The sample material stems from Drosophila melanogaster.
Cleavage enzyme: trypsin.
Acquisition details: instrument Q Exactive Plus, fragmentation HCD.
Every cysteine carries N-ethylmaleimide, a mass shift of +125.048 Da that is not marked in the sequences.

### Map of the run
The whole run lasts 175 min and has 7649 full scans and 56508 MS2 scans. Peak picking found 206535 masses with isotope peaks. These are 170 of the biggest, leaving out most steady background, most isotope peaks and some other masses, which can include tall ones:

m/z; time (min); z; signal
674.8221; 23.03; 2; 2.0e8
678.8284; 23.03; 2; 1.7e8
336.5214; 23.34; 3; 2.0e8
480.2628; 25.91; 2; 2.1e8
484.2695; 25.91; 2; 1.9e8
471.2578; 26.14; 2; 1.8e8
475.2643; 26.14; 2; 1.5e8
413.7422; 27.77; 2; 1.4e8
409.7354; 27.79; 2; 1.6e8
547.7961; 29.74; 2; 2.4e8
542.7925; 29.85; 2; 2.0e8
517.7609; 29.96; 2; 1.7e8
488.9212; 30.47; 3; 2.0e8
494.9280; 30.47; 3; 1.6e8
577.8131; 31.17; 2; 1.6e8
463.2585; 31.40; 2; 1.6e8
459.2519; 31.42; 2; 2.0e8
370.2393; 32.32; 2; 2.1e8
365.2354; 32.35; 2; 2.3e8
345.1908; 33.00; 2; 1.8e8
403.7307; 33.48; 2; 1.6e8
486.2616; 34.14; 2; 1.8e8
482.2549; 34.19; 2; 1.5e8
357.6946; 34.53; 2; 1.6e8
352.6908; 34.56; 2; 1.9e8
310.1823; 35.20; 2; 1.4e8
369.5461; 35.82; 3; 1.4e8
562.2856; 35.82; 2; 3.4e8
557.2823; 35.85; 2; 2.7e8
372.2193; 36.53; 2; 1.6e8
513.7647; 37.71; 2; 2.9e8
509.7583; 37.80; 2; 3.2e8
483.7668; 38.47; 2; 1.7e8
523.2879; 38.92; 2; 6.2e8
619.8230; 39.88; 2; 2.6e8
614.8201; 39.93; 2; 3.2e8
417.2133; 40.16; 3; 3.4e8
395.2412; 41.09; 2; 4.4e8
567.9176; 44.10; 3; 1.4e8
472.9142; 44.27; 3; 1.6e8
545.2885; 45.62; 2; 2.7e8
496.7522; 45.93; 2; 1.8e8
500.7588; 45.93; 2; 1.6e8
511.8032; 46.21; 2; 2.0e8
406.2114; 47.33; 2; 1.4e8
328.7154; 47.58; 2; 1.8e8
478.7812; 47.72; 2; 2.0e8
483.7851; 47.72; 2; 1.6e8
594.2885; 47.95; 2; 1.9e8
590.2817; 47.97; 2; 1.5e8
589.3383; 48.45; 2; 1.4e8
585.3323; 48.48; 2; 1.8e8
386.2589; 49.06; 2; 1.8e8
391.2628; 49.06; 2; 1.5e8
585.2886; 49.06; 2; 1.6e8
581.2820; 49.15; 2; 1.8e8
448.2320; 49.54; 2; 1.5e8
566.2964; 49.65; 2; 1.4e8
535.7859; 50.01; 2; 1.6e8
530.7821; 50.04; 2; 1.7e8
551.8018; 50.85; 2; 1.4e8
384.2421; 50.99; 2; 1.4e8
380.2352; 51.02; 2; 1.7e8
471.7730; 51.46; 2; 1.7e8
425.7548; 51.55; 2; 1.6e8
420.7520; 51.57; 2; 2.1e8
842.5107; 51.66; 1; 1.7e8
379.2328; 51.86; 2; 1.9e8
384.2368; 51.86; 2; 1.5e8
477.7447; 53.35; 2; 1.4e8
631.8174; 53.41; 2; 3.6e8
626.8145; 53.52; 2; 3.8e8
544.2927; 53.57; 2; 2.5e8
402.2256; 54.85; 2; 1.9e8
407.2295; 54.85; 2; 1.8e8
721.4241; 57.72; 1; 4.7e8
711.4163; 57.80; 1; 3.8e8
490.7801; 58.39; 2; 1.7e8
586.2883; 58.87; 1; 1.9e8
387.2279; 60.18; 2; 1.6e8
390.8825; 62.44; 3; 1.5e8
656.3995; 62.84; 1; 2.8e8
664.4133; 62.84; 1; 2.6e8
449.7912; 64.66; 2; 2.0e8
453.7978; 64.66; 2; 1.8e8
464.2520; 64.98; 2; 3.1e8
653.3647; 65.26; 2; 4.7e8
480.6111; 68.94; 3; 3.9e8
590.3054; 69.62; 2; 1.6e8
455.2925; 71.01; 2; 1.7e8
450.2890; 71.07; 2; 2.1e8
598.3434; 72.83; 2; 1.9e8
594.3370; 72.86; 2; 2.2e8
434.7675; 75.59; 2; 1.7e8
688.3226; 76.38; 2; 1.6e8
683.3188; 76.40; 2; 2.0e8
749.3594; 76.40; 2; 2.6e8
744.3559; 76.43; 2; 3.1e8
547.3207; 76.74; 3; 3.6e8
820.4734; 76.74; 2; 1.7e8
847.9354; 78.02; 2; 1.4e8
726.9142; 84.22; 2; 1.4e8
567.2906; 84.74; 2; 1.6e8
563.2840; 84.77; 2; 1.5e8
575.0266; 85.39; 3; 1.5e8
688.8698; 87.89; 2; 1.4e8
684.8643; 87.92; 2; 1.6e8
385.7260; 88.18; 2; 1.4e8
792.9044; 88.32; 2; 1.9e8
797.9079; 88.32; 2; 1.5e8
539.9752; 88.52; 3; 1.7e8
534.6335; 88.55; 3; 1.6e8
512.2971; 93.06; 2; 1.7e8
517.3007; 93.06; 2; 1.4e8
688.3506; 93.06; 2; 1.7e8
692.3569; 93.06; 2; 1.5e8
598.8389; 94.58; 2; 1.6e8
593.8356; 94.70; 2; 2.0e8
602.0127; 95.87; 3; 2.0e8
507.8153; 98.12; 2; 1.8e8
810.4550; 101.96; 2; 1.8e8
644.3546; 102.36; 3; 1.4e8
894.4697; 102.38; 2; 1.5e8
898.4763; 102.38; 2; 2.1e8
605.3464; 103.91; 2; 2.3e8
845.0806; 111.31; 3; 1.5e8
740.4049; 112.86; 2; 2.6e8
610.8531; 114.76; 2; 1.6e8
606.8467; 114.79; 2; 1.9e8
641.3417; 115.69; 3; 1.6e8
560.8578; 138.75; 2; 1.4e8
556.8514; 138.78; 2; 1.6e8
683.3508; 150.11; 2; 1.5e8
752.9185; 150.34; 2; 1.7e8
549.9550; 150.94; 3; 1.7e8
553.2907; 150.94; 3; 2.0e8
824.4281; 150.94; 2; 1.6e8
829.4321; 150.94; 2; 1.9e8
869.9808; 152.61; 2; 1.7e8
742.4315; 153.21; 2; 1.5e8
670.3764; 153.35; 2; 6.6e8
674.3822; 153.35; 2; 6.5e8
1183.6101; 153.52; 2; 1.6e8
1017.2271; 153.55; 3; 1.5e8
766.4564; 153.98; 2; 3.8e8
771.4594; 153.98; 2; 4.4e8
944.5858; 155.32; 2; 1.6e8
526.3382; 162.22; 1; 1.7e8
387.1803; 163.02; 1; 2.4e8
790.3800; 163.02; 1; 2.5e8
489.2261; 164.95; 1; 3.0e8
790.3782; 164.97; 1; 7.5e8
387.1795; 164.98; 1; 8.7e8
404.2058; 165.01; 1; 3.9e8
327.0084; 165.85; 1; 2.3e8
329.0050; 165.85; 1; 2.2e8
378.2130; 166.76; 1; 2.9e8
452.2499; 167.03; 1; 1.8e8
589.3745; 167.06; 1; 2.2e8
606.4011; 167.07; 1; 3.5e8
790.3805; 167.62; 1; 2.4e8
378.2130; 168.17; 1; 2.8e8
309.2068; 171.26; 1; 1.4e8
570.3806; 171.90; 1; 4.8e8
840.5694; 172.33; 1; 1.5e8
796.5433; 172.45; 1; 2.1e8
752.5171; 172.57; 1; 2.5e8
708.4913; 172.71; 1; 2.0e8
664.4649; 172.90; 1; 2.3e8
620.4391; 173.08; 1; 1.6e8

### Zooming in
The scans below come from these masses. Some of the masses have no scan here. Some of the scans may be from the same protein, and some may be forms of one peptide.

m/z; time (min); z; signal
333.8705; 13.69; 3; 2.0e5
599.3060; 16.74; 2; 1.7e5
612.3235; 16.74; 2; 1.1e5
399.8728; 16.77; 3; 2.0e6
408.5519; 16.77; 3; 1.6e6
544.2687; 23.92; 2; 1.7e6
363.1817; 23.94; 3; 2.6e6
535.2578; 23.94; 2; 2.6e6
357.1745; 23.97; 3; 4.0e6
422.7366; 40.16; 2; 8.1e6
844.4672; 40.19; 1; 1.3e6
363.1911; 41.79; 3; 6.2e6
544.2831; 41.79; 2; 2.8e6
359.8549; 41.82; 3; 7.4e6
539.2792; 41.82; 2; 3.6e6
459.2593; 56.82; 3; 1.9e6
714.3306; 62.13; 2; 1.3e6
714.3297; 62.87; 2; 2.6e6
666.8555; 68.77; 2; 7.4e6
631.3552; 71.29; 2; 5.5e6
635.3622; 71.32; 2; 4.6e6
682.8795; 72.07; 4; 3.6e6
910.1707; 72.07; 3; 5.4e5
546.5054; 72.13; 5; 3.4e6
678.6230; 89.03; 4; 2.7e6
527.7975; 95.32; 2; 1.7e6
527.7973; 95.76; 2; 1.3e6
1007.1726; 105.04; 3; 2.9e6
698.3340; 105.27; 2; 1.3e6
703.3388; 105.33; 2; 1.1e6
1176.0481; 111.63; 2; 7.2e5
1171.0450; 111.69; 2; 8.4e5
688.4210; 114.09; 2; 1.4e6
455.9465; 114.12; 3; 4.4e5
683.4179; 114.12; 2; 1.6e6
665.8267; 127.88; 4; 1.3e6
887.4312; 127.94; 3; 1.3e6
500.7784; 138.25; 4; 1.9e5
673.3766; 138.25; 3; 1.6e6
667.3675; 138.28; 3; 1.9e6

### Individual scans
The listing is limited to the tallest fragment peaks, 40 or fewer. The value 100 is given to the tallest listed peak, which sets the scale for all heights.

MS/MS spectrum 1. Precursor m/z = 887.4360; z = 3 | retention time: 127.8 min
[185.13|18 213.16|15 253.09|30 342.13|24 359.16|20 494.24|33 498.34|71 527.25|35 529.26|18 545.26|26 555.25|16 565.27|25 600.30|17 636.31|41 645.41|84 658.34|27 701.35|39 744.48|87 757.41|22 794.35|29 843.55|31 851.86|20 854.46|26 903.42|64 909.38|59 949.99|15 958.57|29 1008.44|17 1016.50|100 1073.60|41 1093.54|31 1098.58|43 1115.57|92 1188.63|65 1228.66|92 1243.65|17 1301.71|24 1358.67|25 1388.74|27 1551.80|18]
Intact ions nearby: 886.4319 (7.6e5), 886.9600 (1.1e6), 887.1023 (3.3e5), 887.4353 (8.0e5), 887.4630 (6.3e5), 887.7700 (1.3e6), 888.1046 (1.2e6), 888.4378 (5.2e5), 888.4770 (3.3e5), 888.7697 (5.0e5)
Ion assignments: y4 498.34, y5 645.41, y6 744.48, y7 843.55, y8 958.57, y9 1073.60, y10 1188.63, y11 1301.71, y12 1388.74, y13 1551.80, b2 253.09, b4 494.24, b5 565.27, b6 636.31, b10++ 555.25, b14++ 794.35, b15++ 851.86, b16++ 909.38, b18++ 1008.44, internal IA 185.13, internal KDD 359.16
Top candidate: HDQIAAKDDDYSLDDDVVFPILR
Probability: 0.99

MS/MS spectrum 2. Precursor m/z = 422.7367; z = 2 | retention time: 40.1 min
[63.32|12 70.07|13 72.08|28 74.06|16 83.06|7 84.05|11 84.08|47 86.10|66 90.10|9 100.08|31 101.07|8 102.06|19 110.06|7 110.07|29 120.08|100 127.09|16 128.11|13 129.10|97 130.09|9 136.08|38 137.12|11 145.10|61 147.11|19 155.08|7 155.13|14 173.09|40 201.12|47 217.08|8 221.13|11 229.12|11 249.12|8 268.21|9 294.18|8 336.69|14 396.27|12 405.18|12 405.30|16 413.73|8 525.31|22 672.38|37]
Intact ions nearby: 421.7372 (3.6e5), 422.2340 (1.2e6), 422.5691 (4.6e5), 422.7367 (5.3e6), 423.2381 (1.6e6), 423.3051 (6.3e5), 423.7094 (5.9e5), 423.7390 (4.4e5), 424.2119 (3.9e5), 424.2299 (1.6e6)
Ion assignments: y1 155.13, y2 268.21, y3 396.27, y4 525.31, y5 672.38, y5++ 336.69, b2 173.09, y1-H2O 137.12, b2-H2O 155.08, a2 145.10, parent-H2O++ 413.73, internal TF-CO 221.13, internal TF 249.12, internal FEQ 405.18, immonium T 74.06, immonium E-H2O 84.05, immonium L/I 86.10, immonium Q 101.07, immonium E 102.06, immonium F 120.08
Top candidate: ATFEQLK(+8.01)
Probability: 0.99

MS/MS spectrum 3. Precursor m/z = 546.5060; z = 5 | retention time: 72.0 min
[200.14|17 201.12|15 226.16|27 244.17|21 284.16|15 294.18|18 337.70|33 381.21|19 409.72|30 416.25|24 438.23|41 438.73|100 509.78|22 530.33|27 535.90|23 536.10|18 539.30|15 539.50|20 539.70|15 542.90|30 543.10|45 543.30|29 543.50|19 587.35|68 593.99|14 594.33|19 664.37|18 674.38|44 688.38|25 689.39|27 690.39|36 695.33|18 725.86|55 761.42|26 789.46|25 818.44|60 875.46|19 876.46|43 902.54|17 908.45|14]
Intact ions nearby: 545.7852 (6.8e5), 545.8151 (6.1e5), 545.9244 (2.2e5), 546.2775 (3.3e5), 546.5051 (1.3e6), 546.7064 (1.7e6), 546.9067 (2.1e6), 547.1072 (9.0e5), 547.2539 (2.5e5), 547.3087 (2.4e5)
Ion assignments: y2 244.17, y5 530.33, y6 587.35, y6++ 294.18, y7 674.38, y7++ 337.70, y8 761.42, y8++ 381.21, y9 818.44, y9++ 409.72, y11++ 509.78, y14++ 688.38, y2-H2O 226.16, b6-NH3 664.37, a2 200.14, parent-H2O^5 542.90, parent-NH3^5 543.10, internal LS 201.12, parent-NH3^5 isotope 543.30, parent-NH3^5 2nd isotope 543.50
Top candidate: QVDKPLSSTATPKPFISLGSSGGTKPK
Probability: 0.90

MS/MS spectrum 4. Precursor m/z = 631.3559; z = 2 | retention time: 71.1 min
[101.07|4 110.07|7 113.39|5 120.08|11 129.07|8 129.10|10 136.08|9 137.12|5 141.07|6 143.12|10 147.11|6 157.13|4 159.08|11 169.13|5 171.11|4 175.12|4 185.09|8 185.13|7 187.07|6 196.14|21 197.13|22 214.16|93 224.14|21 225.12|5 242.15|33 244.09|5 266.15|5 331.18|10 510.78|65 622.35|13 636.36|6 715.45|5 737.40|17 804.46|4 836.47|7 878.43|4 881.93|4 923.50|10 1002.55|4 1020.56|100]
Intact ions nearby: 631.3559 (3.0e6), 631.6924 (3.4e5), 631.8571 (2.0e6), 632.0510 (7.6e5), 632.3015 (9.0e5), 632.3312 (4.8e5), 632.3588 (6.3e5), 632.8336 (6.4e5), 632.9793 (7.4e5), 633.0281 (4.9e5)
Ion assignments: y1 147.11, y6 636.36, y7 737.40, y8 836.47, y9 923.50, y10 1020.56, y10++ 510.78, b2 242.15, y1-H2O 129.10, y10-H2O 1002.55, b2-H2O 224.14, b2-NH3 225.12, a1 101.07, a2 214.16, parent-H2O++ 622.35, internal PS 185.09
Top candidate: QIPSVTSTLTSK
Probability: 0.99

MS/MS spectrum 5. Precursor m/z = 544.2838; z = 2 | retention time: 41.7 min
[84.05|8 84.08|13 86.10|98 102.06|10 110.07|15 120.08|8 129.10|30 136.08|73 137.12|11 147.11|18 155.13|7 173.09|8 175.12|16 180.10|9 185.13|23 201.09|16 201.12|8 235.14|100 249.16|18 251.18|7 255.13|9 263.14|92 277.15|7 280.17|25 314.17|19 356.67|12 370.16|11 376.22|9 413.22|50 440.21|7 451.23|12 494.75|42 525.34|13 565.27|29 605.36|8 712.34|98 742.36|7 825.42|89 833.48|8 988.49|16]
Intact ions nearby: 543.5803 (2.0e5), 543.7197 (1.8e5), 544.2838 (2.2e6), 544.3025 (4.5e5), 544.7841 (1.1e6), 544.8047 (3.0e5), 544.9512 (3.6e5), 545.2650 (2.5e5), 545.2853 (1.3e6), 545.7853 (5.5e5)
Ion assignments: y1 185.13, y2 314.17, y3 451.23, y4 565.27, y5 712.34, y5++ 356.67, y6 825.42, y6++ 413.22, y7 988.49, y7++ 494.75, b2 263.14, b3 376.22, a2 235.14, internal YI-CO 249.16, internal YI 277.15, immonium E-H2O 84.05, immonium L/I 86.10, immonium E 102.06, immonium H 110.07, immonium F 120.08, immonium Y 136.08
Top candidate: VYIFNHER(+10.01)
Probability: 0.99

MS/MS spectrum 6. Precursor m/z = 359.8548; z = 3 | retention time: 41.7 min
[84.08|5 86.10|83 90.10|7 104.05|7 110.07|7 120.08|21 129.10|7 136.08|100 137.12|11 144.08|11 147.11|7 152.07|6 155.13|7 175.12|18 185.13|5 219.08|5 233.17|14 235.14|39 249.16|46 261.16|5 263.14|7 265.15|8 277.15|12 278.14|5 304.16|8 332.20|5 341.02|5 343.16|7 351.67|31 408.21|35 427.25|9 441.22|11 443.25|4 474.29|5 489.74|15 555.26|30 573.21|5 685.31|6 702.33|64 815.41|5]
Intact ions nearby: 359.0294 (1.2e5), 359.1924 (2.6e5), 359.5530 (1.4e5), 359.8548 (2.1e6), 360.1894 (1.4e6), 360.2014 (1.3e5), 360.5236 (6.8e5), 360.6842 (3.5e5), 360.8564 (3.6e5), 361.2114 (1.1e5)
Against scan 5, the neutral mass is about 10.01 Da lighter. Recurring here: scan 5's b2. Shifted by that mass: that scan's y1 to 175.12, y2 to 304.16, y3 to 441.22, y4 to 555.26, y5 to 702.33.
Ion assignments: y1 175.12, y2 304.16, y3 441.22, y4 555.26, y4++ 278.14, y5 702.33, y5++ 351.67, y6 815.41, y6++ 408.21, y7++ 489.74, b2 263.14, y5-NH3 685.31, y5-NH3++ 343.16, a2 235.14, internal IF-CO 233.17, internal YI-CO 249.16, internal IF 261.16, internal YI 277.15, immonium L/I 86.10, immonium H 110.07, immonium F 120.08, immonium Y 136.08
Top candidate: VYIFNHER
Probability: 0.99

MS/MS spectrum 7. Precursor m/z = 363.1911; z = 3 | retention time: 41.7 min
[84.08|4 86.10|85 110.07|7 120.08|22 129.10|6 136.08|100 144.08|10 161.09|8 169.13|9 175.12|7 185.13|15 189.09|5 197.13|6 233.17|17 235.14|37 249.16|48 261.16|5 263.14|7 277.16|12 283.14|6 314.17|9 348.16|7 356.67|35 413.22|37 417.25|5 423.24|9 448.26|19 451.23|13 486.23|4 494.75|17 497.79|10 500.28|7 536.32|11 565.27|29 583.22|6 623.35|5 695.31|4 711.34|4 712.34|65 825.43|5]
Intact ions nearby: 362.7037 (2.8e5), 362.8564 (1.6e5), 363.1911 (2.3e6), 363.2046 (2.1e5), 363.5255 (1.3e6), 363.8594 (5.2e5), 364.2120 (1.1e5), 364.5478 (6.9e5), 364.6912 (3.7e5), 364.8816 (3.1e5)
Same neutral mass as scan 5, at another charge and at about the same time. Recurring here: scan 5's y2, y3, y4, y5, y5++, y6, y6++ and y7++.
Ion assignments: y1 185.13, y2 314.17, y3 451.23, y4 565.27, y4++ 283.14, y5 712.34, y5++ 356.67, y6 825.43, y6++ 413.22, y7++ 494.75, b2 263.14, y5-NH3 695.31, y5-NH3++ 348.16, y7-NH3++ 486.23, a2 235.14, internal IF-CO 233.17, internal YI-CO 249.16, internal IF 261.16, internal YI 277.16, immonium L/I 86.10, immonium H 110.07, immonium F 120.08, immonium Y 136.08
Top candidate: VYIFNHER(+10.01)
Probability: 0.99

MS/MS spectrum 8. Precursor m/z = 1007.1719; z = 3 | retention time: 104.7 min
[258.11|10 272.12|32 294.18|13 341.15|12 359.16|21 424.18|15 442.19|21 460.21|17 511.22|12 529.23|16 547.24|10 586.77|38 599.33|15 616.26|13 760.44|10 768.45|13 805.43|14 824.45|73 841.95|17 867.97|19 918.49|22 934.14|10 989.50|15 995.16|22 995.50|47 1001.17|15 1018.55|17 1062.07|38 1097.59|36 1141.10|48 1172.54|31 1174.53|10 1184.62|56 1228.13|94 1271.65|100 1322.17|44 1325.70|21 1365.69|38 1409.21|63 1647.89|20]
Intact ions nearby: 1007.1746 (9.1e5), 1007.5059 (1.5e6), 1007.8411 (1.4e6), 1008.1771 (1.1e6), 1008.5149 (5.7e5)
Ion assignments: y2 294.18, y13 1325.70, y16 1647.89, y16++ 824.45, y17++ 867.97, y18++ 918.49, y20++ 1018.55, y21++ 1062.07, y22++ 1097.59, y23++ 1141.10, y24++ 1184.62, y25++ 1228.13, y26++ 1271.65, y27++ 1322.17, y28++ 1365.69, y29++ 1409.21, b3-H2O 272.12, b4-H2O 359.16, b5-H2O 460.21, b6-H2O 547.24, parent-H2O+++ 1001.17
Top candidate: TTSSTSSSSASSITSPPKPSSSVSSISSIFK
Probability: 0.99

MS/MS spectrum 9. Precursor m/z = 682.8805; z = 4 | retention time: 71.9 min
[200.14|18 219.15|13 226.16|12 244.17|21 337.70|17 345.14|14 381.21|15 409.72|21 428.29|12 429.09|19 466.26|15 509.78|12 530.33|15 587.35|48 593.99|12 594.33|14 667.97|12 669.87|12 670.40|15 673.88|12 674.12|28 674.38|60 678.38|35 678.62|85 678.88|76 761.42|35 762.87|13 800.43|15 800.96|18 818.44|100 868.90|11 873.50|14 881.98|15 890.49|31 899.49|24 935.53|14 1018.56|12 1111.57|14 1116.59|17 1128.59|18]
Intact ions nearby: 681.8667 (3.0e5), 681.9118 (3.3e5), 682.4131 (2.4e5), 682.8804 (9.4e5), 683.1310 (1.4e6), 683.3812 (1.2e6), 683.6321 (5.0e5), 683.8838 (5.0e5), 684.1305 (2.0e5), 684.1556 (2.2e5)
The same neutral mass as scan 3, in a different charge state and at about the same time. Shared peaks include scan 3's y6, y7, y7++, y8, y8++, y9, y9++ and y11++.
Ion assignments: y2 244.17, y5 530.33, y6 587.35, y7 674.38, y7++ 337.70, y8 761.42, y8++ 381.21, y9 818.44, y9++ 409.72, y10++ 466.26, y11 1018.56, y11++ 509.78, y16++ 800.96, b11 1128.59, b17++ 899.49, y2-H2O 226.16, y9-H2O 800.43, b11-NH3 1111.57, b17-H2O++ 890.49, a2 200.14, parent-NH3++++ 678.62, parent-NH3++++ isotope 678.88
Top candidate: QVDKPLSSTATPKPFISLGSSGGTKPK
Probability: 0.90

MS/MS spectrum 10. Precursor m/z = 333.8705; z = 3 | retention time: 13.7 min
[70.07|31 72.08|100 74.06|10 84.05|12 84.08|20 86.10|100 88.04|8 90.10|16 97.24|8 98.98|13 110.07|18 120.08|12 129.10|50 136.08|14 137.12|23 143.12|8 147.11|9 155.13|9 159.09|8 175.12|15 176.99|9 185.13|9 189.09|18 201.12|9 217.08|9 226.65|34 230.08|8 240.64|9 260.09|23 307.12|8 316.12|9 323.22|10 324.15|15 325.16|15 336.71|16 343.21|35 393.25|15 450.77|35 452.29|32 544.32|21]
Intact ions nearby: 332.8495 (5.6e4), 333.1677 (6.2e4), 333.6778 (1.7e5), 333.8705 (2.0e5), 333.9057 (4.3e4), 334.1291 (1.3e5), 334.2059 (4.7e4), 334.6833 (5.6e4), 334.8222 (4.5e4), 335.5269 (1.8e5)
Ion assignments: y1 147.11, y1++ 74.06, y5 544.32, y6++ 336.71, y7++ 393.25, y8++ 450.77, y1-H2O 129.10, immonium P 70.07, immonium V 72.08, immonium K-NH3 84.08, immonium L/I 86.10, immonium D 88.04
Top candidate: VDLKGSRPK
Probability: 0.85

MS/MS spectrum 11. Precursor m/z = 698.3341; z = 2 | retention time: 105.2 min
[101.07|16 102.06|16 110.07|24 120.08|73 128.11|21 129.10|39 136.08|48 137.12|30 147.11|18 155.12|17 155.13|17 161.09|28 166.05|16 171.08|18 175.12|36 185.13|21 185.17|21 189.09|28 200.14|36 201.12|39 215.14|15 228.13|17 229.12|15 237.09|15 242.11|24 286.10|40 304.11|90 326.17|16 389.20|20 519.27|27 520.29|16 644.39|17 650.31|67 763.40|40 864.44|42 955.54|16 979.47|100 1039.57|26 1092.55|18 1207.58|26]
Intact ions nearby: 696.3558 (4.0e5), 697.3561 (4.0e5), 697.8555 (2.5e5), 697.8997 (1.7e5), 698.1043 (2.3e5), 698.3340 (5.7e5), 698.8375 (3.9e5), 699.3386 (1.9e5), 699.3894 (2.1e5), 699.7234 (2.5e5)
Ion assignments: y1 175.12, y4 519.27, y5 650.31, y6 763.40, y7 864.44, y8 979.47, y9 1092.55, y10 1207.58, b2 189.09, b3 304.11, b2-H2O 171.08, b3-H2O 286.10, a2 161.09, internal DI-CO 201.12, internal TI 215.14, internal DI 229.12
Top candidate: TSDIDTIMMNVR
Probability: 0.99

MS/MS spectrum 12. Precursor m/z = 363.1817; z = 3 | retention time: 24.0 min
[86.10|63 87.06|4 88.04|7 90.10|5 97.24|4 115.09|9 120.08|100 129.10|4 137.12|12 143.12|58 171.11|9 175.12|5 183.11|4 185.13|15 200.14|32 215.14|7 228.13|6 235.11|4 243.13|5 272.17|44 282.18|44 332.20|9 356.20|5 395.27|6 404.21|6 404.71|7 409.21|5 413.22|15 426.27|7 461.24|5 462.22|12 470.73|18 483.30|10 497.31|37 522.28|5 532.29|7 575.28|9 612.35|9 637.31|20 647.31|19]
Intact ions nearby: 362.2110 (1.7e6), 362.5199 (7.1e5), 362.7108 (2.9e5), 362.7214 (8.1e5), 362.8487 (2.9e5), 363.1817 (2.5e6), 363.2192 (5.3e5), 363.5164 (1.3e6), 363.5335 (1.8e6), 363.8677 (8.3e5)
Ion assignments: y1 185.13, y2 332.20, y3 461.24, y4 575.28, y5++ 356.20, y6++ 413.22, y7++ 470.73, y6-NH3++ 404.71, y7-NH3++ 462.22, a2 235.11, immonium N 87.06, immonium D 88.04, immonium F 120.08
Top candidate: FDNK(+8.01)NEFR(+10.01)
Probability: 0.99

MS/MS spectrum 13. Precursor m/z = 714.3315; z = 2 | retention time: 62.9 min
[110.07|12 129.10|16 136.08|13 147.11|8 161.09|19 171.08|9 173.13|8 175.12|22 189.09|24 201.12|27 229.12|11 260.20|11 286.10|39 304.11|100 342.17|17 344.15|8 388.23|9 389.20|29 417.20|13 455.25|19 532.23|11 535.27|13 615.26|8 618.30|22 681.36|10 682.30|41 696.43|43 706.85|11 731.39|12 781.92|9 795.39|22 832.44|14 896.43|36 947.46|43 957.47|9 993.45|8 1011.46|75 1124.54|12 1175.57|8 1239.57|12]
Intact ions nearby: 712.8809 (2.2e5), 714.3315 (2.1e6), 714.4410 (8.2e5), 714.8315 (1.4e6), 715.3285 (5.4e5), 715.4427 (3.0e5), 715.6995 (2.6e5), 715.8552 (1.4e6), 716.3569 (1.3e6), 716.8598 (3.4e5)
Against scan 11, this peptide measures about 31.99 Da heavier. The peaks in common include scan 11's b2, b3 and y1. Shifted by that mass: scan 11's y5 to 682.30, y6 to 795.39, y7 to 896.43, y8 to 1011.46, y9 to 1124.54.
Ion assignments: y1 175.12, y3 388.23, y4 535.27, y5 682.30, y6 795.39, y7 896.43, y8 1011.46, y9 1124.54, y10 1239.57, b2 189.09, b3 304.11, b4 417.20, b5 532.23, y5-CH4SO 618.30, y6-CH4SO 731.39, y7-CH4SO 832.44, y8-CH4SO 947.46, y8-H2O 993.45, y10-CH4SO 1175.57, b2-H2O 171.08, b3-H2O 286.10, b6-H2O 615.26, a2 161.09, a4 389.20, internal DI-CO 201.12, internal DI 229.12, internal DID 344.15
Top candidate: TSDIDTIM(+15.99)M(+15.99)NVR
Probability: 0.99

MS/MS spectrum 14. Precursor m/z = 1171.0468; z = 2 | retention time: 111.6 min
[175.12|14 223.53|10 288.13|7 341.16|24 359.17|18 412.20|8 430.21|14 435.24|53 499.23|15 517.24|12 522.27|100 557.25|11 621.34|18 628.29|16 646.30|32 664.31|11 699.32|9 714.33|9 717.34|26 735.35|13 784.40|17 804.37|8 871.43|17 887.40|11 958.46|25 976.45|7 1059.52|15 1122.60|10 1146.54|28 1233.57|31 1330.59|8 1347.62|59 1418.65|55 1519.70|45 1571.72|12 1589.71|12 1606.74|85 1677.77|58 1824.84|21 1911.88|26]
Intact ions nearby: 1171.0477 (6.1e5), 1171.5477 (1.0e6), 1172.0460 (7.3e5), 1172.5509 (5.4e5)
Ion assignments: y1 175.12, y3 435.24, y4 522.27, y5 621.34, y6 784.40, y7 871.43, y8 958.46, y9 1059.52, y10 1146.54, y11 1233.57, y12 1347.62, y13 1418.65, y14 1519.70, y15 1606.74, y16 1677.77, y17 1824.84, y18 1911.88, b3 359.17, b4 430.21, b5 517.24, b6 664.31, b7 735.35, y12-NH3 1330.59, y15-NH3 1589.71, b3-H2O 341.16, b4-H2O 412.20, b5-H2O 499.23, b6-H2O 646.30, b7-H2O 717.34, b8-H2O 804.37, b10-H2O 976.45, internal TW 288.13
Top candidate: ATWASFASTANSSTSSYVSPYR
Probability: 0.99

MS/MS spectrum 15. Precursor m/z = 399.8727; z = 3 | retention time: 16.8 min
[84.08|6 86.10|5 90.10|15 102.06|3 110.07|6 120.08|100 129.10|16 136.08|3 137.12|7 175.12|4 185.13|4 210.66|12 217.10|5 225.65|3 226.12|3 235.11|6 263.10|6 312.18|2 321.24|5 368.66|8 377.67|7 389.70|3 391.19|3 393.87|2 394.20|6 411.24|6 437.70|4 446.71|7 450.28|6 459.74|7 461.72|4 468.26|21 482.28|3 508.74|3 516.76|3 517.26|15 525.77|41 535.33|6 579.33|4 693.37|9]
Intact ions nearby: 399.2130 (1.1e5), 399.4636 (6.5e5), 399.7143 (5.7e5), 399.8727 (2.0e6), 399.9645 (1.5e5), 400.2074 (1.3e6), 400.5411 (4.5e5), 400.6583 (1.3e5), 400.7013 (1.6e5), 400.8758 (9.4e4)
Compared with scan 12, the neutral mass is about 110.07 Da heavier. Moved by the same mass, divided by the ion's charge: that scan's y5++ to 411.24 (y6++ here), y6++ to 468.26 (y7++ here), y7++ to 525.77 (y8++ here).
Ion assignments: y3 450.28, y3++ 225.65, y4 579.33, y5 693.37, y6++ 411.24, y7++ 468.26, y8++ 525.77, b2 263.10, y1-H2O 129.10, y7-NH3++ 459.74, y8-H2O++ 516.76, y8-NH3++ 517.26, a2 235.11, parent-H2O+++ 393.87, parent-NH3+++ 394.20, immonium K-NH3 84.08, immonium E 102.06, immonium F 120.08
Top candidate: FDNKNEFRK
Probability: 0.99

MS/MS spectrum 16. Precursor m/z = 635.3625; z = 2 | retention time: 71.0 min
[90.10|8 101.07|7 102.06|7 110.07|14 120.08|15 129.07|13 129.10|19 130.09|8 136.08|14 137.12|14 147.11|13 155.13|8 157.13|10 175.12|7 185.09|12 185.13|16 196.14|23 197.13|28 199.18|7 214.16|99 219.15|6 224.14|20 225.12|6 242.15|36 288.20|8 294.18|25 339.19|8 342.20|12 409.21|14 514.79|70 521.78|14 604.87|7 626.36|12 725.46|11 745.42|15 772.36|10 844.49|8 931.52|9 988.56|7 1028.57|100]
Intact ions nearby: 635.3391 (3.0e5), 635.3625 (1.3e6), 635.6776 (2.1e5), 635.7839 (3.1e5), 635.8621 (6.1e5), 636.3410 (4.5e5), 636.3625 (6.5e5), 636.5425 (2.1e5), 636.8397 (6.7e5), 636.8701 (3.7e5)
Against scan 4, this peptide measures about 8.01 Da heavier. The peaks in common include scan 4's b2. Shifted by that mass, divided by the ion's charge: scan 4's y1 to 155.13, y7 to 745.42, y8 to 844.49, y9 to 931.52, y10++ to 514.79.
Ion assignments: y1 155.13, y7 745.42, y8 844.49, y9 931.52, y10++ 514.79, b2 242.15, b6 626.36, b10 1028.57, y1-H2O 137.12, b2-H2O 224.14, b2-NH3 225.12, b4-NH3 409.21, a1 101.07, a2 214.16, internal PS 185.09
Top candidate: QIPSVTSTLTSK(+8.01)
Probability: 0.99

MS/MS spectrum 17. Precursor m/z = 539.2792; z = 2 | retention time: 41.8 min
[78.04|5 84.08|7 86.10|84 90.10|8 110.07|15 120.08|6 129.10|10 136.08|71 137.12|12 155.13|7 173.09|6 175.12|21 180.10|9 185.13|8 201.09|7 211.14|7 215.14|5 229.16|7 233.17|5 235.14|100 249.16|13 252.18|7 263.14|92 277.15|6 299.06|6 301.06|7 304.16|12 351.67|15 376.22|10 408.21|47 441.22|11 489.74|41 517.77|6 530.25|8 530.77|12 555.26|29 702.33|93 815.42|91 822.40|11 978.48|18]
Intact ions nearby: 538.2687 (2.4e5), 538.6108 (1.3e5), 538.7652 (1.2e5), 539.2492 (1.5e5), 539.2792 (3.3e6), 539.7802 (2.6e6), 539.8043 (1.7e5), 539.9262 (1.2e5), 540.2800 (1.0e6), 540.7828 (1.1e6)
The same neutral mass as scan 6, at another charge and at about the same time. The peaks in common include scan 6's y2, y3, y4, y5, y5++, y6, y6++ and y7++.
Ion assignments: y1 175.12, y2 304.16, y3 441.22, y4 555.26, y5 702.33, y5++ 351.67, y6 815.42, y6++ 408.21, y7 978.48, y7++ 489.74, b2 263.14, b3 376.22, a2 235.14, parent-NH3++ 530.77, internal YI-CO 249.16, internal YI 277.15, immonium L/I 86.10, immonium H 110.07, immonium F 120.08, immonium Y 136.08
Top candidate: VYIFNHER
Probability: 0.99

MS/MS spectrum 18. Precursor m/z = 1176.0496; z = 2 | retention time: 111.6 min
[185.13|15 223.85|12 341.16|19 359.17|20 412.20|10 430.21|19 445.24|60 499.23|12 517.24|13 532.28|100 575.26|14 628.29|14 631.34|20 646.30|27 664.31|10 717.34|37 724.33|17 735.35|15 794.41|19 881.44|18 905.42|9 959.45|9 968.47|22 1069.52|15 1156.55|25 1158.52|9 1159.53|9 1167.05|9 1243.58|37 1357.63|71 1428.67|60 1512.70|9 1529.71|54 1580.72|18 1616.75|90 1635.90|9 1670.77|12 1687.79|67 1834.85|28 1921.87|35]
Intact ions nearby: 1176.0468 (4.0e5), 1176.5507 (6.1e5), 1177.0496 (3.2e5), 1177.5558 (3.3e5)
Relative to scan 14, the neutral mass is about 10.01 Da heavier. The peaks in common include scan 14's b3, b4, b5, b6 and b7. Moved by the same mass: scan 14's y1 to 185.13, y3 to 445.24, y4 to 532.28, y5 to 631.34, y6 to 794.41.
Ion assignments: y1 185.13, y3 445.24, y4 532.28, y5 631.34, y6 794.41, y7 881.44, y8 968.47, y9 1069.52, y10 1156.55, y11 1243.58, y12 1357.63, y13 1428.67, y14 1529.71, y15 1616.75, y16 1687.79, y17 1834.85, y18 1921.87, b3 359.17, b4 430.21, b5 517.24, b6 664.31, b7 735.35, y14-NH3 1512.70, y16-NH3 1670.77, b3-H2O 341.16, b4-H2O 412.20, b5-H2O 499.23, b6-H2O 646.30, b7-H2O 717.34, b9-H2O 905.42, parent-H2O++ 1167.05
Top candidate: ATWASFASTANSSTSSYVSPYR(+10.01)
Probability: 0.99

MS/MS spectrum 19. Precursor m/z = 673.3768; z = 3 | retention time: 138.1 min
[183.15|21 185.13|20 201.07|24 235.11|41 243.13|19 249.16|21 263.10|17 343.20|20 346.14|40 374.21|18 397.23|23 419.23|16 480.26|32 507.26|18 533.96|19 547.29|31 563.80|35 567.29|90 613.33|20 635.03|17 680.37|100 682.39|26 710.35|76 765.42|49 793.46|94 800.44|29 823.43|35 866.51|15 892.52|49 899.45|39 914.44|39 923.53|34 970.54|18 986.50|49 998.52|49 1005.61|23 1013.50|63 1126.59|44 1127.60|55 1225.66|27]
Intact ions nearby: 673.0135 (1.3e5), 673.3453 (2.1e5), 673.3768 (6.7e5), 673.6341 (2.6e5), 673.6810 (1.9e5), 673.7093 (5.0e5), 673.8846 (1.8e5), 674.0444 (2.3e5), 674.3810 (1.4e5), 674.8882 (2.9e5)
Ion assignments: y1 185.13, y3 343.20, y4 480.26, y5 567.29, y6 680.37, y7 793.46, y7++ 397.23, y8 892.52, y9 1005.61, y17+++ 635.03, b2 263.10, b8 914.44, b9 1013.50, b9++ 507.26, b10 1126.59, b10++ 563.80, b11 1225.66, b11++ 613.33, a2 235.11, b10 isotope 1127.60
Top candidate: DFEDK(+8.01)SALVLVILSHGTR(+10.01)
Probability: 0.99

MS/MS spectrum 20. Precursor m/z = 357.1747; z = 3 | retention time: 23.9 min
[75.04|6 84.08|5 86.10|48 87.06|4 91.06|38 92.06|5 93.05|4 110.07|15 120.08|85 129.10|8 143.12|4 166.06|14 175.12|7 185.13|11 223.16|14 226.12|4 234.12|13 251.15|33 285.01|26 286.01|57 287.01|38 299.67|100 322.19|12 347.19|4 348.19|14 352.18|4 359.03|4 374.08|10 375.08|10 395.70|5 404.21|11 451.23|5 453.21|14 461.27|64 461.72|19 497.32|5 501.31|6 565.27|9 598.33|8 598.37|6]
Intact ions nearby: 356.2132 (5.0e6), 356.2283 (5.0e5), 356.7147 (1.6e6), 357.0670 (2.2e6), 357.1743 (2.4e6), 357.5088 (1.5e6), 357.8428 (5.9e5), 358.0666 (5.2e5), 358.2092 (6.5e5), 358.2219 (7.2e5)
Relative to scan 15, the neutral mass is about 128.09 Da lighter. Moved by the same mass, divided by the ion's charge: that scan's y3 to 322.19 (y2 here), y4 to 451.23 (y3 here), y5 to 565.27 (y4 here), y6++ to 347.19 (y5++ here), y7++ to 404.21 (y6++ here).
Ion assignments: y1 175.12, y2 322.19, y3 451.23, y3++ 226.12, y4 565.27, y5++ 347.19, y6++ 404.21, y7++ 461.72, y6-NH3++ 395.70, y7-NH3++ 453.21, immonium K-NH3 84.08, immonium N 87.06, immonium F 120.08
Top candidate: FDNKNEFR
Probability: 0.99

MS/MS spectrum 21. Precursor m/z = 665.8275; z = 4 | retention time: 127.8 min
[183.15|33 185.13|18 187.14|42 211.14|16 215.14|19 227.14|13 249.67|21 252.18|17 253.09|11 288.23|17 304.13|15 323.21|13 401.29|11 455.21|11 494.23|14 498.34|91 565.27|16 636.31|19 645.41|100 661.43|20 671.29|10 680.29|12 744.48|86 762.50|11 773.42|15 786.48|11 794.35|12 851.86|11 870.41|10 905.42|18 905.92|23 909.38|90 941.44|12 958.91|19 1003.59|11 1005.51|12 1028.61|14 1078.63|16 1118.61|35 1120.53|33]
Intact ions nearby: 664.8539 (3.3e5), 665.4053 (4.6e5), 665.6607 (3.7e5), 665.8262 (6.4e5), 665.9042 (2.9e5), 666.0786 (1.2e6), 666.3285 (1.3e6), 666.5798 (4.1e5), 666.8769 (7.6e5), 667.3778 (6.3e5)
Same neutral mass as scan 1, at another charge and at about the same time. The peaks in common include that scan's b5, b6, b14++, b15++, b16++, y4, y5 and y6.
Ion assignments: y3 401.29, y4 498.34, y4++ 249.67, y5 645.41, y5++ 323.21, y6 744.48, b2 253.09, b4 494.23, b5 565.27, b6 636.31, b12++ 680.29, b14++ 794.35, b15++ 851.86, b16++ 909.38, b17++ 958.91, b12-H2O++ 671.29, internal PI-CO 183.15, internal IA 185.13, internal PI 211.14
Top candidate: HDQIAAKDDDYSLDDDVVFPILR
Probability: 0.99

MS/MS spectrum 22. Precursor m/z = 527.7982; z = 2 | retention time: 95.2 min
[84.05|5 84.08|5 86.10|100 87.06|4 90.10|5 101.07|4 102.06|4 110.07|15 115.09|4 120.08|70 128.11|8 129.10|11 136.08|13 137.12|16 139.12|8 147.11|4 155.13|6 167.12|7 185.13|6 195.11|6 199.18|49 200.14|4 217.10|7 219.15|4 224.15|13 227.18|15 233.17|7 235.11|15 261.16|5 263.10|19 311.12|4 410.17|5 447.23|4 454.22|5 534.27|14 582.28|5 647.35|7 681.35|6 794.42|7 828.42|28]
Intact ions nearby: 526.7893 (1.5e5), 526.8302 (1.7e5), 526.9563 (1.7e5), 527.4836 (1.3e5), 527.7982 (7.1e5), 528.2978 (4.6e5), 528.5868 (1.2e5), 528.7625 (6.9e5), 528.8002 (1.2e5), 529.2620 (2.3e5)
Ion assignments: y1 155.13, y3 454.22, y4 582.28, y5 681.35, y6 828.42, b2 227.18, y1-H2O 137.12, a2 199.18, internal IF-CO 233.17, internal IF 261.16, immonium Q-NH3 84.05, immonium L/I 86.10, immonium Q 101.07, immonium F 120.08
Top candidate: LIFVQACK(+8.01)
Probability: 0.99

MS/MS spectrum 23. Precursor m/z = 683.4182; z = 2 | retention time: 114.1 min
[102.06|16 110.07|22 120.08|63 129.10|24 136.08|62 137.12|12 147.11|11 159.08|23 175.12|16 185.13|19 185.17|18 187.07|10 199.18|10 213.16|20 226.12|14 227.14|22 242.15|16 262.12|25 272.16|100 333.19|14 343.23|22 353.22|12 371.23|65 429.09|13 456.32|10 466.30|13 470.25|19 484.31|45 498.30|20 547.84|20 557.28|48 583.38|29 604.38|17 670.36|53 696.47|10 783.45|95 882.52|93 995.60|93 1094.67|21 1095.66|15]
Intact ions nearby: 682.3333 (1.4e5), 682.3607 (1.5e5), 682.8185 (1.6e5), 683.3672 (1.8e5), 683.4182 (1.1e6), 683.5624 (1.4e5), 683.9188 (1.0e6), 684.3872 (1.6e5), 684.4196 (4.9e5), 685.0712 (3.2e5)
Ion assignments: y1 175.12, y3 333.19, y4 470.25, y5 557.28, y6 670.36, y7 783.45, y8 882.52, y9 995.60, y9++ 498.30, y10 1094.67, y10++ 547.84, y11++ 604.38, b2 159.08, b3 272.16, b4 371.23, b5 484.31, b6 583.38, b7 696.47, b4-H2O 353.22, b5-H2O 466.30, a4 343.23, a5 456.32, internal AL 185.13, internal LV-CO 185.17, internal LV 213.16, immonium H 110.07
Top candidate: SALVLVILSHGTR
Probability: 0.99

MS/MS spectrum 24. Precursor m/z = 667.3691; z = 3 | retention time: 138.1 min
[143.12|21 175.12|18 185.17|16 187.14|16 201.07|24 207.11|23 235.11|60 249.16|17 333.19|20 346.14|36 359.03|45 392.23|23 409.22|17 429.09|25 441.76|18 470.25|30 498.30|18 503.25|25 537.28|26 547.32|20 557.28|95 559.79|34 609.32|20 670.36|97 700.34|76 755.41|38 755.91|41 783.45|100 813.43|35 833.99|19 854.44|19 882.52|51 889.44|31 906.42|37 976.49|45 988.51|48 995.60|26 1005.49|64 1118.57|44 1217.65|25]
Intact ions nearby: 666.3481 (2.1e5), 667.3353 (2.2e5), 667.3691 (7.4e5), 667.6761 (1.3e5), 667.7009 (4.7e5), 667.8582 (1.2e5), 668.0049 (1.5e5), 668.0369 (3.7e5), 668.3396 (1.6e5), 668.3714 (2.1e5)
Relative to scan 23, the neutral mass is about 634.26 Da heavier. Recurring here: scan 23's y3, y4, y5, y6, y7, y8, y9 and y9++. Moved by the same mass: scan 23's b3 to 906.42 (b8 here), b4 to 1005.49 (b9 here), b5 to 1118.57 (b10 here), b6 to 1217.65 (b11 here).
Ion assignments: y1 175.12, y3 333.19, y4 470.25, y5 557.28, y6 670.36, y7 783.45, y7++ 392.23, y8 882.52, y8++ 441.76, y9 995.60, y9++ 498.30, b8 906.42, b9 1005.49, b9++ 503.25, b10 1118.57, b10++ 559.79, b11 1217.65, b11++ 609.32, b16-NH3++ 854.44, a2 235.11
Top candidate: DFEDKSALVLVILSHGTR
Probability: 0.99

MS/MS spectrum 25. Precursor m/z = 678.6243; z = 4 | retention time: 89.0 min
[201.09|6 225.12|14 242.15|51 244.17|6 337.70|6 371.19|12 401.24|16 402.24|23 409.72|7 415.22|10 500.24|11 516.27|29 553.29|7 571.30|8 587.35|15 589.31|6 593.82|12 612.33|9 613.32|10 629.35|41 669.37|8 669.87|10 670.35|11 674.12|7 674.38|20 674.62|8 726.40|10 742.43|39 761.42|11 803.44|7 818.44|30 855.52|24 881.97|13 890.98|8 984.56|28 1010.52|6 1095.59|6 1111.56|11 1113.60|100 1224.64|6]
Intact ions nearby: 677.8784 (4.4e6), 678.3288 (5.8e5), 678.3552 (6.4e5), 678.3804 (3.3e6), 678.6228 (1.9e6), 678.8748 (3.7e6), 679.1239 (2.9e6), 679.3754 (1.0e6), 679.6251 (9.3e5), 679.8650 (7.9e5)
Relative to scan 9, this peptide measures about 17.02 Da lighter. Shared peaks include scan 9's y2, y6, y7, y7++, y8, y9 and y9++. Shifted by that mass, divided by the ion's charge: scan 9's b11 to 1111.56, b17++ to 890.98.
Ion assignments: y2 244.17, y6 587.35, y7 674.38, y7++ 337.70, y8 761.42, y9 818.44, y9++ 409.72, b10 1010.52, b11 1111.56, b17++ 890.98, b17-H2O++ 881.97, parent-H2O++++ 674.12, internal TATP 371.19
Top candidate: (-17.03)-QVDKPLSSTATPKPFISLGSSGGTKPK
Probability: 0.90

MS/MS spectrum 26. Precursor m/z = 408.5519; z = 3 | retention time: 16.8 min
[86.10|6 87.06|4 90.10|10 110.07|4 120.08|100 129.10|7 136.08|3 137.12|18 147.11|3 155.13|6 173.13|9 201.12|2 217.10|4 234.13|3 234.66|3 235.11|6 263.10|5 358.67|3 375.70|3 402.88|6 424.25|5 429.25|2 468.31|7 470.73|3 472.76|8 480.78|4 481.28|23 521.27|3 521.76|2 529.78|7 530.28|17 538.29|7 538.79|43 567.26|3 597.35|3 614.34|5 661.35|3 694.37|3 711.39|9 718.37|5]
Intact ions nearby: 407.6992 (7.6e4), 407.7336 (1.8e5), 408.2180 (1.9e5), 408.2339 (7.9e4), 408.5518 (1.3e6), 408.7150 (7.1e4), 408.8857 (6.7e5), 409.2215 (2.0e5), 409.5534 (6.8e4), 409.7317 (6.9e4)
Against scan 12, this peptide measures about 136.11 Da heavier. Shifted by that mass, divided by the ion's charge: scan 12's y2 to 468.31 (y3 here), y3 to 597.35 (y4 here), y4 to 711.39 (y5 here), y5++ to 424.25 (y6++ here), y6++ to 481.28 (y7++ here).
Ion assignments: y1 155.13, y3 468.31, y3++ 234.66, y4 597.35, y5 711.39, y6++ 424.25, y7++ 481.28, y8++ 538.79, b2 263.10, y1-H2O 137.12, y5-NH3 694.37, y7-NH3++ 472.76, y8-H2O++ 529.78, y8-NH3++ 530.28, a2 235.11, parent-NH3+++ 402.88, immonium N 87.06, immonium F 120.08
Top candidate: FDNK(+8.01)NEFR(+10.01)K(+8.01)
Probability: 0.99

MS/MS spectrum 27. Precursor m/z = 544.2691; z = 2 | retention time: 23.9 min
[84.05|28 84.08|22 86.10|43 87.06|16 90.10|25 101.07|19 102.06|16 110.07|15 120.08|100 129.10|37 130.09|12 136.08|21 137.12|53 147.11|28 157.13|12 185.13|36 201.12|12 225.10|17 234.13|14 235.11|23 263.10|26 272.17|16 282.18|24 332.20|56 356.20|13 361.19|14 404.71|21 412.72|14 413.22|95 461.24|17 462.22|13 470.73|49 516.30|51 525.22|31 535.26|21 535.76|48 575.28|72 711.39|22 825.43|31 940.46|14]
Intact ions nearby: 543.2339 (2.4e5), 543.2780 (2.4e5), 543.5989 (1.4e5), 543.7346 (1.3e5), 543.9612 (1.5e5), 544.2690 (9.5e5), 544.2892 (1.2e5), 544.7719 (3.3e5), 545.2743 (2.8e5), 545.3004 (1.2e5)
The same neutral mass as scan 12, at another charge and at about the same time. The peaks in common include scan 12's y1, y2, y3, y4, y5++, y6++ and y7++.
Ion assignments: y1 185.13, y2 332.20, y3 461.24, y4 575.28, y5 711.39, y5++ 356.20, y6 825.43, y6++ 413.22, y7 940.46, y7++ 470.73, b2 263.10, y6-NH3++ 404.71, y7-NH3++ 462.22, a2 235.11, parent-H2O++ 535.26, parent-NH3++ 535.76, immonium E-H2O 84.05, immonium N 87.06, immonium E 102.06, immonium F 120.08
Top candidate: FDNK(+8.01)NEFR(+10.01)
Probability: 0.99

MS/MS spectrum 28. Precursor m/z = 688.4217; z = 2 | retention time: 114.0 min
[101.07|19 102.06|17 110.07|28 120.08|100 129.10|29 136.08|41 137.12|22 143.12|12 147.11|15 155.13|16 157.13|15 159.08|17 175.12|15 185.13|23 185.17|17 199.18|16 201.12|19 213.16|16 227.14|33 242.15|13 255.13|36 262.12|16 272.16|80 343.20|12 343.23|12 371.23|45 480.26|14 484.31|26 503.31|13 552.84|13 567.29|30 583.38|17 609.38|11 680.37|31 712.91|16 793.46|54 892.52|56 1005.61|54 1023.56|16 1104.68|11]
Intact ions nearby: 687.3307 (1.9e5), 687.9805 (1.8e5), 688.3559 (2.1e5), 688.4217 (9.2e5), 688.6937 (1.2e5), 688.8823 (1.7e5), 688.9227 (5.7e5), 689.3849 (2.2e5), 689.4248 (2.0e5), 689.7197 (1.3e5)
Compared with scan 23, this peptide measures about 10.01 Da heavier. The peaks in common include that scan's b2, b3, b4, b5 and b6. Shifted by that mass: that scan's y1 to 185.13, y3 to 343.20, y4 to 480.26, y5 to 567.29, y6 to 680.37.
Ion assignments: y1 185.13, y3 343.20, y4 480.26, y5 567.29, y6 680.37, y7 793.46, y8 892.52, y9 1005.61, y9++ 503.31, y10 1104.68, y10++ 552.84, y11++ 609.38, b2 159.08, b3 272.16, b4 371.23, b5 484.31, b6 583.38, a4 343.23, internal LV-CO 185.17, internal LS 201.12, internal LV 213.16, immonium H 110.07
Top candidate: SALVLVILSHGTR(+10.01)
Probability: 0.99

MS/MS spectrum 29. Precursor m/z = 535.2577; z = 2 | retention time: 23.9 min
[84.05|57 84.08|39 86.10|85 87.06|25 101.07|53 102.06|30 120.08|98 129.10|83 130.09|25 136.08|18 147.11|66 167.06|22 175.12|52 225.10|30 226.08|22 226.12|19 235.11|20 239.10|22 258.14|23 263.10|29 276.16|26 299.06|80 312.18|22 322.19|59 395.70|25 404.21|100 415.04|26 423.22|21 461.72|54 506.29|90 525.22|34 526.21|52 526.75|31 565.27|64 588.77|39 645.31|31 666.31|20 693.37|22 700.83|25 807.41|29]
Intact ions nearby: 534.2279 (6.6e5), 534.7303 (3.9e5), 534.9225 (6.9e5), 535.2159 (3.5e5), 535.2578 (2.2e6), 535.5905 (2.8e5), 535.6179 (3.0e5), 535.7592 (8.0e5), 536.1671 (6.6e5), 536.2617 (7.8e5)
The same neutral mass as scan 20, at another charge and at about the same time. The peaks in common include that scan's y1, y2, y4, y6++ and y7++.
Ion assignments: y1 175.12, y2 322.19, y4 565.27, y5 693.37, y6 807.41, y6++ 404.21, y7++ 461.72, b2 263.10, y6-NH3++ 395.70, a2 235.11, parent-NH3++ 526.75, immonium E-H2O 84.05, immonium K-NH3 84.08, immonium N 87.06, immonium E 102.06, immonium F 120.08
Top candidate: FDNKNEFR
Probability: 0.99

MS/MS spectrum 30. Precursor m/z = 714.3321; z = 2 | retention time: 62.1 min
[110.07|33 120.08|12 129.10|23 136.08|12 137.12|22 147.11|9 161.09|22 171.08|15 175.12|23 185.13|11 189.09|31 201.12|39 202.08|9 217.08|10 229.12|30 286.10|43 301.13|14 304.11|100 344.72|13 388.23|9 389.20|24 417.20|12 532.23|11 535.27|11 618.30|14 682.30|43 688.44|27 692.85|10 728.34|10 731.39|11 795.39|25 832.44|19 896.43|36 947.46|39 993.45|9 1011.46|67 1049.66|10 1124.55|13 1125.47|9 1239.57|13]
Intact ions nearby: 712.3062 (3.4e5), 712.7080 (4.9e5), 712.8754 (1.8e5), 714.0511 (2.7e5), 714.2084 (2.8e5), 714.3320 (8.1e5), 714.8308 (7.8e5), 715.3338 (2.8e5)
The same precursor as scan 13. Shared peaks include that scan's y3, y4, y5, y6, y7, y8, y9 and y10.
Ion assignments: y1 175.12, y3 388.23, y4 535.27, y5 682.30, y6 795.39, y7 896.43, y8 1011.46, y9 1124.55, y10 1239.57, b2 189.09, b3 304.11, b4 417.20, b5 532.23, y5-CH4SO 618.30, y6-CH4SO 731.39, y7-CH4SO 832.44, y8-CH4SO 947.46, y8-H2O 993.45, b2-H2O 171.08, b3-H2O 286.10, a2 161.09, a4 389.20, internal DI-CO 201.12, internal DT 217.08, internal DI 229.12
Top candidate: TSDIDTIM(+15.99)M(+15.99)NVR
Probability: 0.99

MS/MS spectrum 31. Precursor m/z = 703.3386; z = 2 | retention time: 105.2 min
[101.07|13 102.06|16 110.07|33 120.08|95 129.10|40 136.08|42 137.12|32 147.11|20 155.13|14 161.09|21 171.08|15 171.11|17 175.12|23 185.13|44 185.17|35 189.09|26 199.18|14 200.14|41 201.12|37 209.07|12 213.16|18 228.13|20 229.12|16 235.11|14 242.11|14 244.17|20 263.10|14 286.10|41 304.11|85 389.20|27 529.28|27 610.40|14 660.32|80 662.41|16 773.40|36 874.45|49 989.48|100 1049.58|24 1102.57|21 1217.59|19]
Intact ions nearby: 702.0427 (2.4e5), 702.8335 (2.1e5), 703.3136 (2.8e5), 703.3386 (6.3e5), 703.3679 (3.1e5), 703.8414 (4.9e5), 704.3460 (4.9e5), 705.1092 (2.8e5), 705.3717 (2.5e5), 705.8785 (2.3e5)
Relative to scan 11, this peptide measures about 10.01 Da heavier. Shared peaks include scan 11's b2 and b3. Shifted by that mass: that scan's y1 to 185.13, y4 to 529.28, y5 to 660.32, y6 to 773.40, y7 to 874.45.
Ion assignments: y1 185.13, y4 529.28, y5 660.32, y6 773.40, y7 874.45, y8 989.48, y9 1102.57, y10 1217.59, b2 189.09, b3 304.11, b2-H2O 171.08, b3-H2O 286.10, a2 161.09, internal DI-CO 201.12, internal DI 229.12
Top candidate: TSDIDTIMMNVR(+10.01)
Probability: 0.99

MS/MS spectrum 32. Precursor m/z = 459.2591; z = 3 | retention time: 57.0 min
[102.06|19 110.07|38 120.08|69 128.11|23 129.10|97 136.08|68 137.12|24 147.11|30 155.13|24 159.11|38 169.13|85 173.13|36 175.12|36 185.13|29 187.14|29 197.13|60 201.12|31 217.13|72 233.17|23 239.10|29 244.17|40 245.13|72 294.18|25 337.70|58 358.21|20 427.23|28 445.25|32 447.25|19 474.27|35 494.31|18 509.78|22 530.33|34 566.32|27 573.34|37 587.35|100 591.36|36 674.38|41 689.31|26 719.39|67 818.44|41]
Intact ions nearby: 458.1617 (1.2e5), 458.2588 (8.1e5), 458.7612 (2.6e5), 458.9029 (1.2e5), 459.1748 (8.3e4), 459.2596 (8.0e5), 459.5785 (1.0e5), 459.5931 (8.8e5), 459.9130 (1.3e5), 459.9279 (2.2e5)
Against scan 9, the neutral mass is about 1352.74 Da lighter. Shared peaks include that scan's y2, y5, y6, y7, y7++, y9 and y11++.
Ion assignments: y1 147.11, y2 244.17, y5 530.33, y6 587.35, y6++ 294.18, y7 674.38, y7++ 337.70, y9 818.44, y11++ 509.78, y12++ 566.32, b2 245.13, b3 358.21, b4 445.25, y1-H2O 129.10, b4-H2O 427.23, a2 217.13, internal IS-CO 173.13, internal IS 201.12, immonium F 120.08
Top candidate: PFISLGSSGGTKPK
Probability: 0.99

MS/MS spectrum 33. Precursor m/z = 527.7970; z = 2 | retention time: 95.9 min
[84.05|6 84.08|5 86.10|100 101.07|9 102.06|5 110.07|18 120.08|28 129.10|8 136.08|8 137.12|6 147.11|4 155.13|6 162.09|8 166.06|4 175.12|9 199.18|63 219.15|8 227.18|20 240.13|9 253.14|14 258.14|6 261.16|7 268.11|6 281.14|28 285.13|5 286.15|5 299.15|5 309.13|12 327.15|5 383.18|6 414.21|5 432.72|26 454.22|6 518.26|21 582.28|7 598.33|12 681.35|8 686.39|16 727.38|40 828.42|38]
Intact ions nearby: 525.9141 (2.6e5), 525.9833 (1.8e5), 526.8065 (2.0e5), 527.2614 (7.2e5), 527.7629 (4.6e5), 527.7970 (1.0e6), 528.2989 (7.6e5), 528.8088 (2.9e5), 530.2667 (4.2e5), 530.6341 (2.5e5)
The same precursor as scan 22. The peaks in common include that scan's b2, y1, y3, y4, y5 and y6.
Ion assignments: y1 155.13, y2 383.18, y3 454.22, y4 582.28, y5 681.35, y6 828.42, b2 227.18, y1-H2O 137.12, a2 199.18, internal IF 261.16, immonium Q-NH3 84.05, immonium L/I 86.10, immonium Q 101.07, immonium F 120.08
Top candidate: LIFVQACK(+8.01)
Probability: 0.99

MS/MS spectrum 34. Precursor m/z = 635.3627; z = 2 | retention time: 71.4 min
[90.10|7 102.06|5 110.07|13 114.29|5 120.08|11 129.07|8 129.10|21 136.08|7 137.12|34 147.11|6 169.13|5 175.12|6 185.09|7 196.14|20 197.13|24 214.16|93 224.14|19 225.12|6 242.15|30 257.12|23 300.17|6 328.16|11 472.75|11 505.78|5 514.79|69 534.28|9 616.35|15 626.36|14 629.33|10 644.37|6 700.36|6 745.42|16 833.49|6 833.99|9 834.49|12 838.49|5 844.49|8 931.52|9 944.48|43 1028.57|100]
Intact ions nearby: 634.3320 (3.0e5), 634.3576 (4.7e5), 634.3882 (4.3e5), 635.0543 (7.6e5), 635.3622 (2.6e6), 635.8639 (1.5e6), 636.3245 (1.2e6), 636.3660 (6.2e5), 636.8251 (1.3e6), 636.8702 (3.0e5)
The same precursor as scan 16 and at about the same time. Recurring here: scan 16's b2, b6, b10, y7, y8, y9 and y10++.
Ion assignments: y6 644.37, y7 745.42, y8 844.49, y9 931.52, y10++ 514.79, b2 242.15, b6 626.36, b10 1028.57, y1-H2O 137.12, y10-H2O++ 505.78, b2-H2O 224.14, b2-NH3 225.12, a2 214.16, internal PS 185.09
Top candidate: QIPSVTSTLTSK(+8.01)
Probability: 0.99

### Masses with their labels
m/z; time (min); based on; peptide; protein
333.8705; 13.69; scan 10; VDLKGSRPK; Strica
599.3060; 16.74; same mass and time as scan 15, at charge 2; FDNKNEFRK; Strica
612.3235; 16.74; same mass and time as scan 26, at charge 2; FDNK(+8.01)NEFR(+10.01)K(+8.01); Strica
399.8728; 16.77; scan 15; FDNKNEFRK; Strica
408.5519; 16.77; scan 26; FDNK(+8.01)NEFR(+10.01)K(+8.01); Strica
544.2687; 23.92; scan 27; FDNK(+8.01)NEFR(+10.01); Strica
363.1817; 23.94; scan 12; FDNK(+8.01)NEFR(+10.01); Strica
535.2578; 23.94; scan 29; FDNKNEFR; Strica
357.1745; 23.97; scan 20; FDNKNEFR; Strica
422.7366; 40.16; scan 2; ATFEQLK(+8.01); Strica
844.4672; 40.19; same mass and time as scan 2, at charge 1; ATFEQLK(+8.01); Strica
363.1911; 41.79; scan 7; VYIFNHER(+10.01); Strica
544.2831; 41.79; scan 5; VYIFNHER(+10.01); Strica
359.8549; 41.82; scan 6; VYIFNHER; Strica
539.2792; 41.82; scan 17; VYIFNHER; Strica
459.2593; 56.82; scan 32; PFISLGSSGGTKPK; Strica
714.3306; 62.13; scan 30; TSDIDTIM(+15.99)M(+15.99)NVR; Strica
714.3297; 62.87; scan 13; TSDIDTIM(+15.99)M(+15.99)NVR; Strica
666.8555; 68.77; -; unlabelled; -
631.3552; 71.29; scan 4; QIPSVTSTLTSK; Strica
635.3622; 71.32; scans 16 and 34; QIPSVTSTLTSK(+8.01); Strica
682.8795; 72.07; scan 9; QVDKPLSSTATPKPFISLGSSGGTKPK; Strica
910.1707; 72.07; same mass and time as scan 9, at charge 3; QVDKPLSSTATPKPFISLGSSGGTKPK; Strica
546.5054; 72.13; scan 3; QVDKPLSSTATPKPFISLGSSGGTKPK; Strica
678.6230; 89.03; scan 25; (-17.03)-QVDKPLSSTATPKPFISLGSSGGTKPK; Strica
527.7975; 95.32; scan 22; LIFVQACK(+8.01); Strica
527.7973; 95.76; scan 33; LIFVQACK(+8.01); Strica
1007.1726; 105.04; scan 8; TTSSTSSSSASSITSPPKPSSSVSSISSIFK; Strica
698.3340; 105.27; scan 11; TSDIDTIMMNVR; Strica
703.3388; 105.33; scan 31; TSDIDTIMMNVR(+10.01); Strica
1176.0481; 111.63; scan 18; ATWASFASTANSSTSSYVSPYR(+10.01); Strica
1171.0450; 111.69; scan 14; ATWASFASTANSSTSSYVSPYR; Strica
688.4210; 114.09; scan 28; SALVLVILSHGTR(+10.01); Strica
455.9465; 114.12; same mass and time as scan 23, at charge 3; SALVLVILSHGTR; Strica
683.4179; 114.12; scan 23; SALVLVILSHGTR; Strica
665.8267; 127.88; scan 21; HDQIAAKDDDYSLDDDVVFPILR; Strica
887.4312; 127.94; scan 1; HDQIAAKDDDYSLDDDVVFPILR; Strica
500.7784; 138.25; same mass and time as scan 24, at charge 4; DFEDKSALVLVILSHGTR; Strica
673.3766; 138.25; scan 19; DFEDK(+8.01)SALVLVILSHGTR(+10.01); Strica
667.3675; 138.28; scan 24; DFEDKSALVLVILSHGTR; Strica

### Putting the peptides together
- Scans 1, 2, 3, 4, 5, 6, 7, 8, 9, 10, 11, 12, 13, 14, 15, 16, 17, 18, 19, 20, 21, 22, 23, 24, 25, 26, 27, 28, 29, 30, 31, 32, 33 and 34: 15 peptides of DREAM (Strica, Q7KHK9). These scans cover residues 170-200, 219-249, 254-280, 315-331, 342-348, 373-413, 423-430, 487-498 and 509-520 of its 527 residues.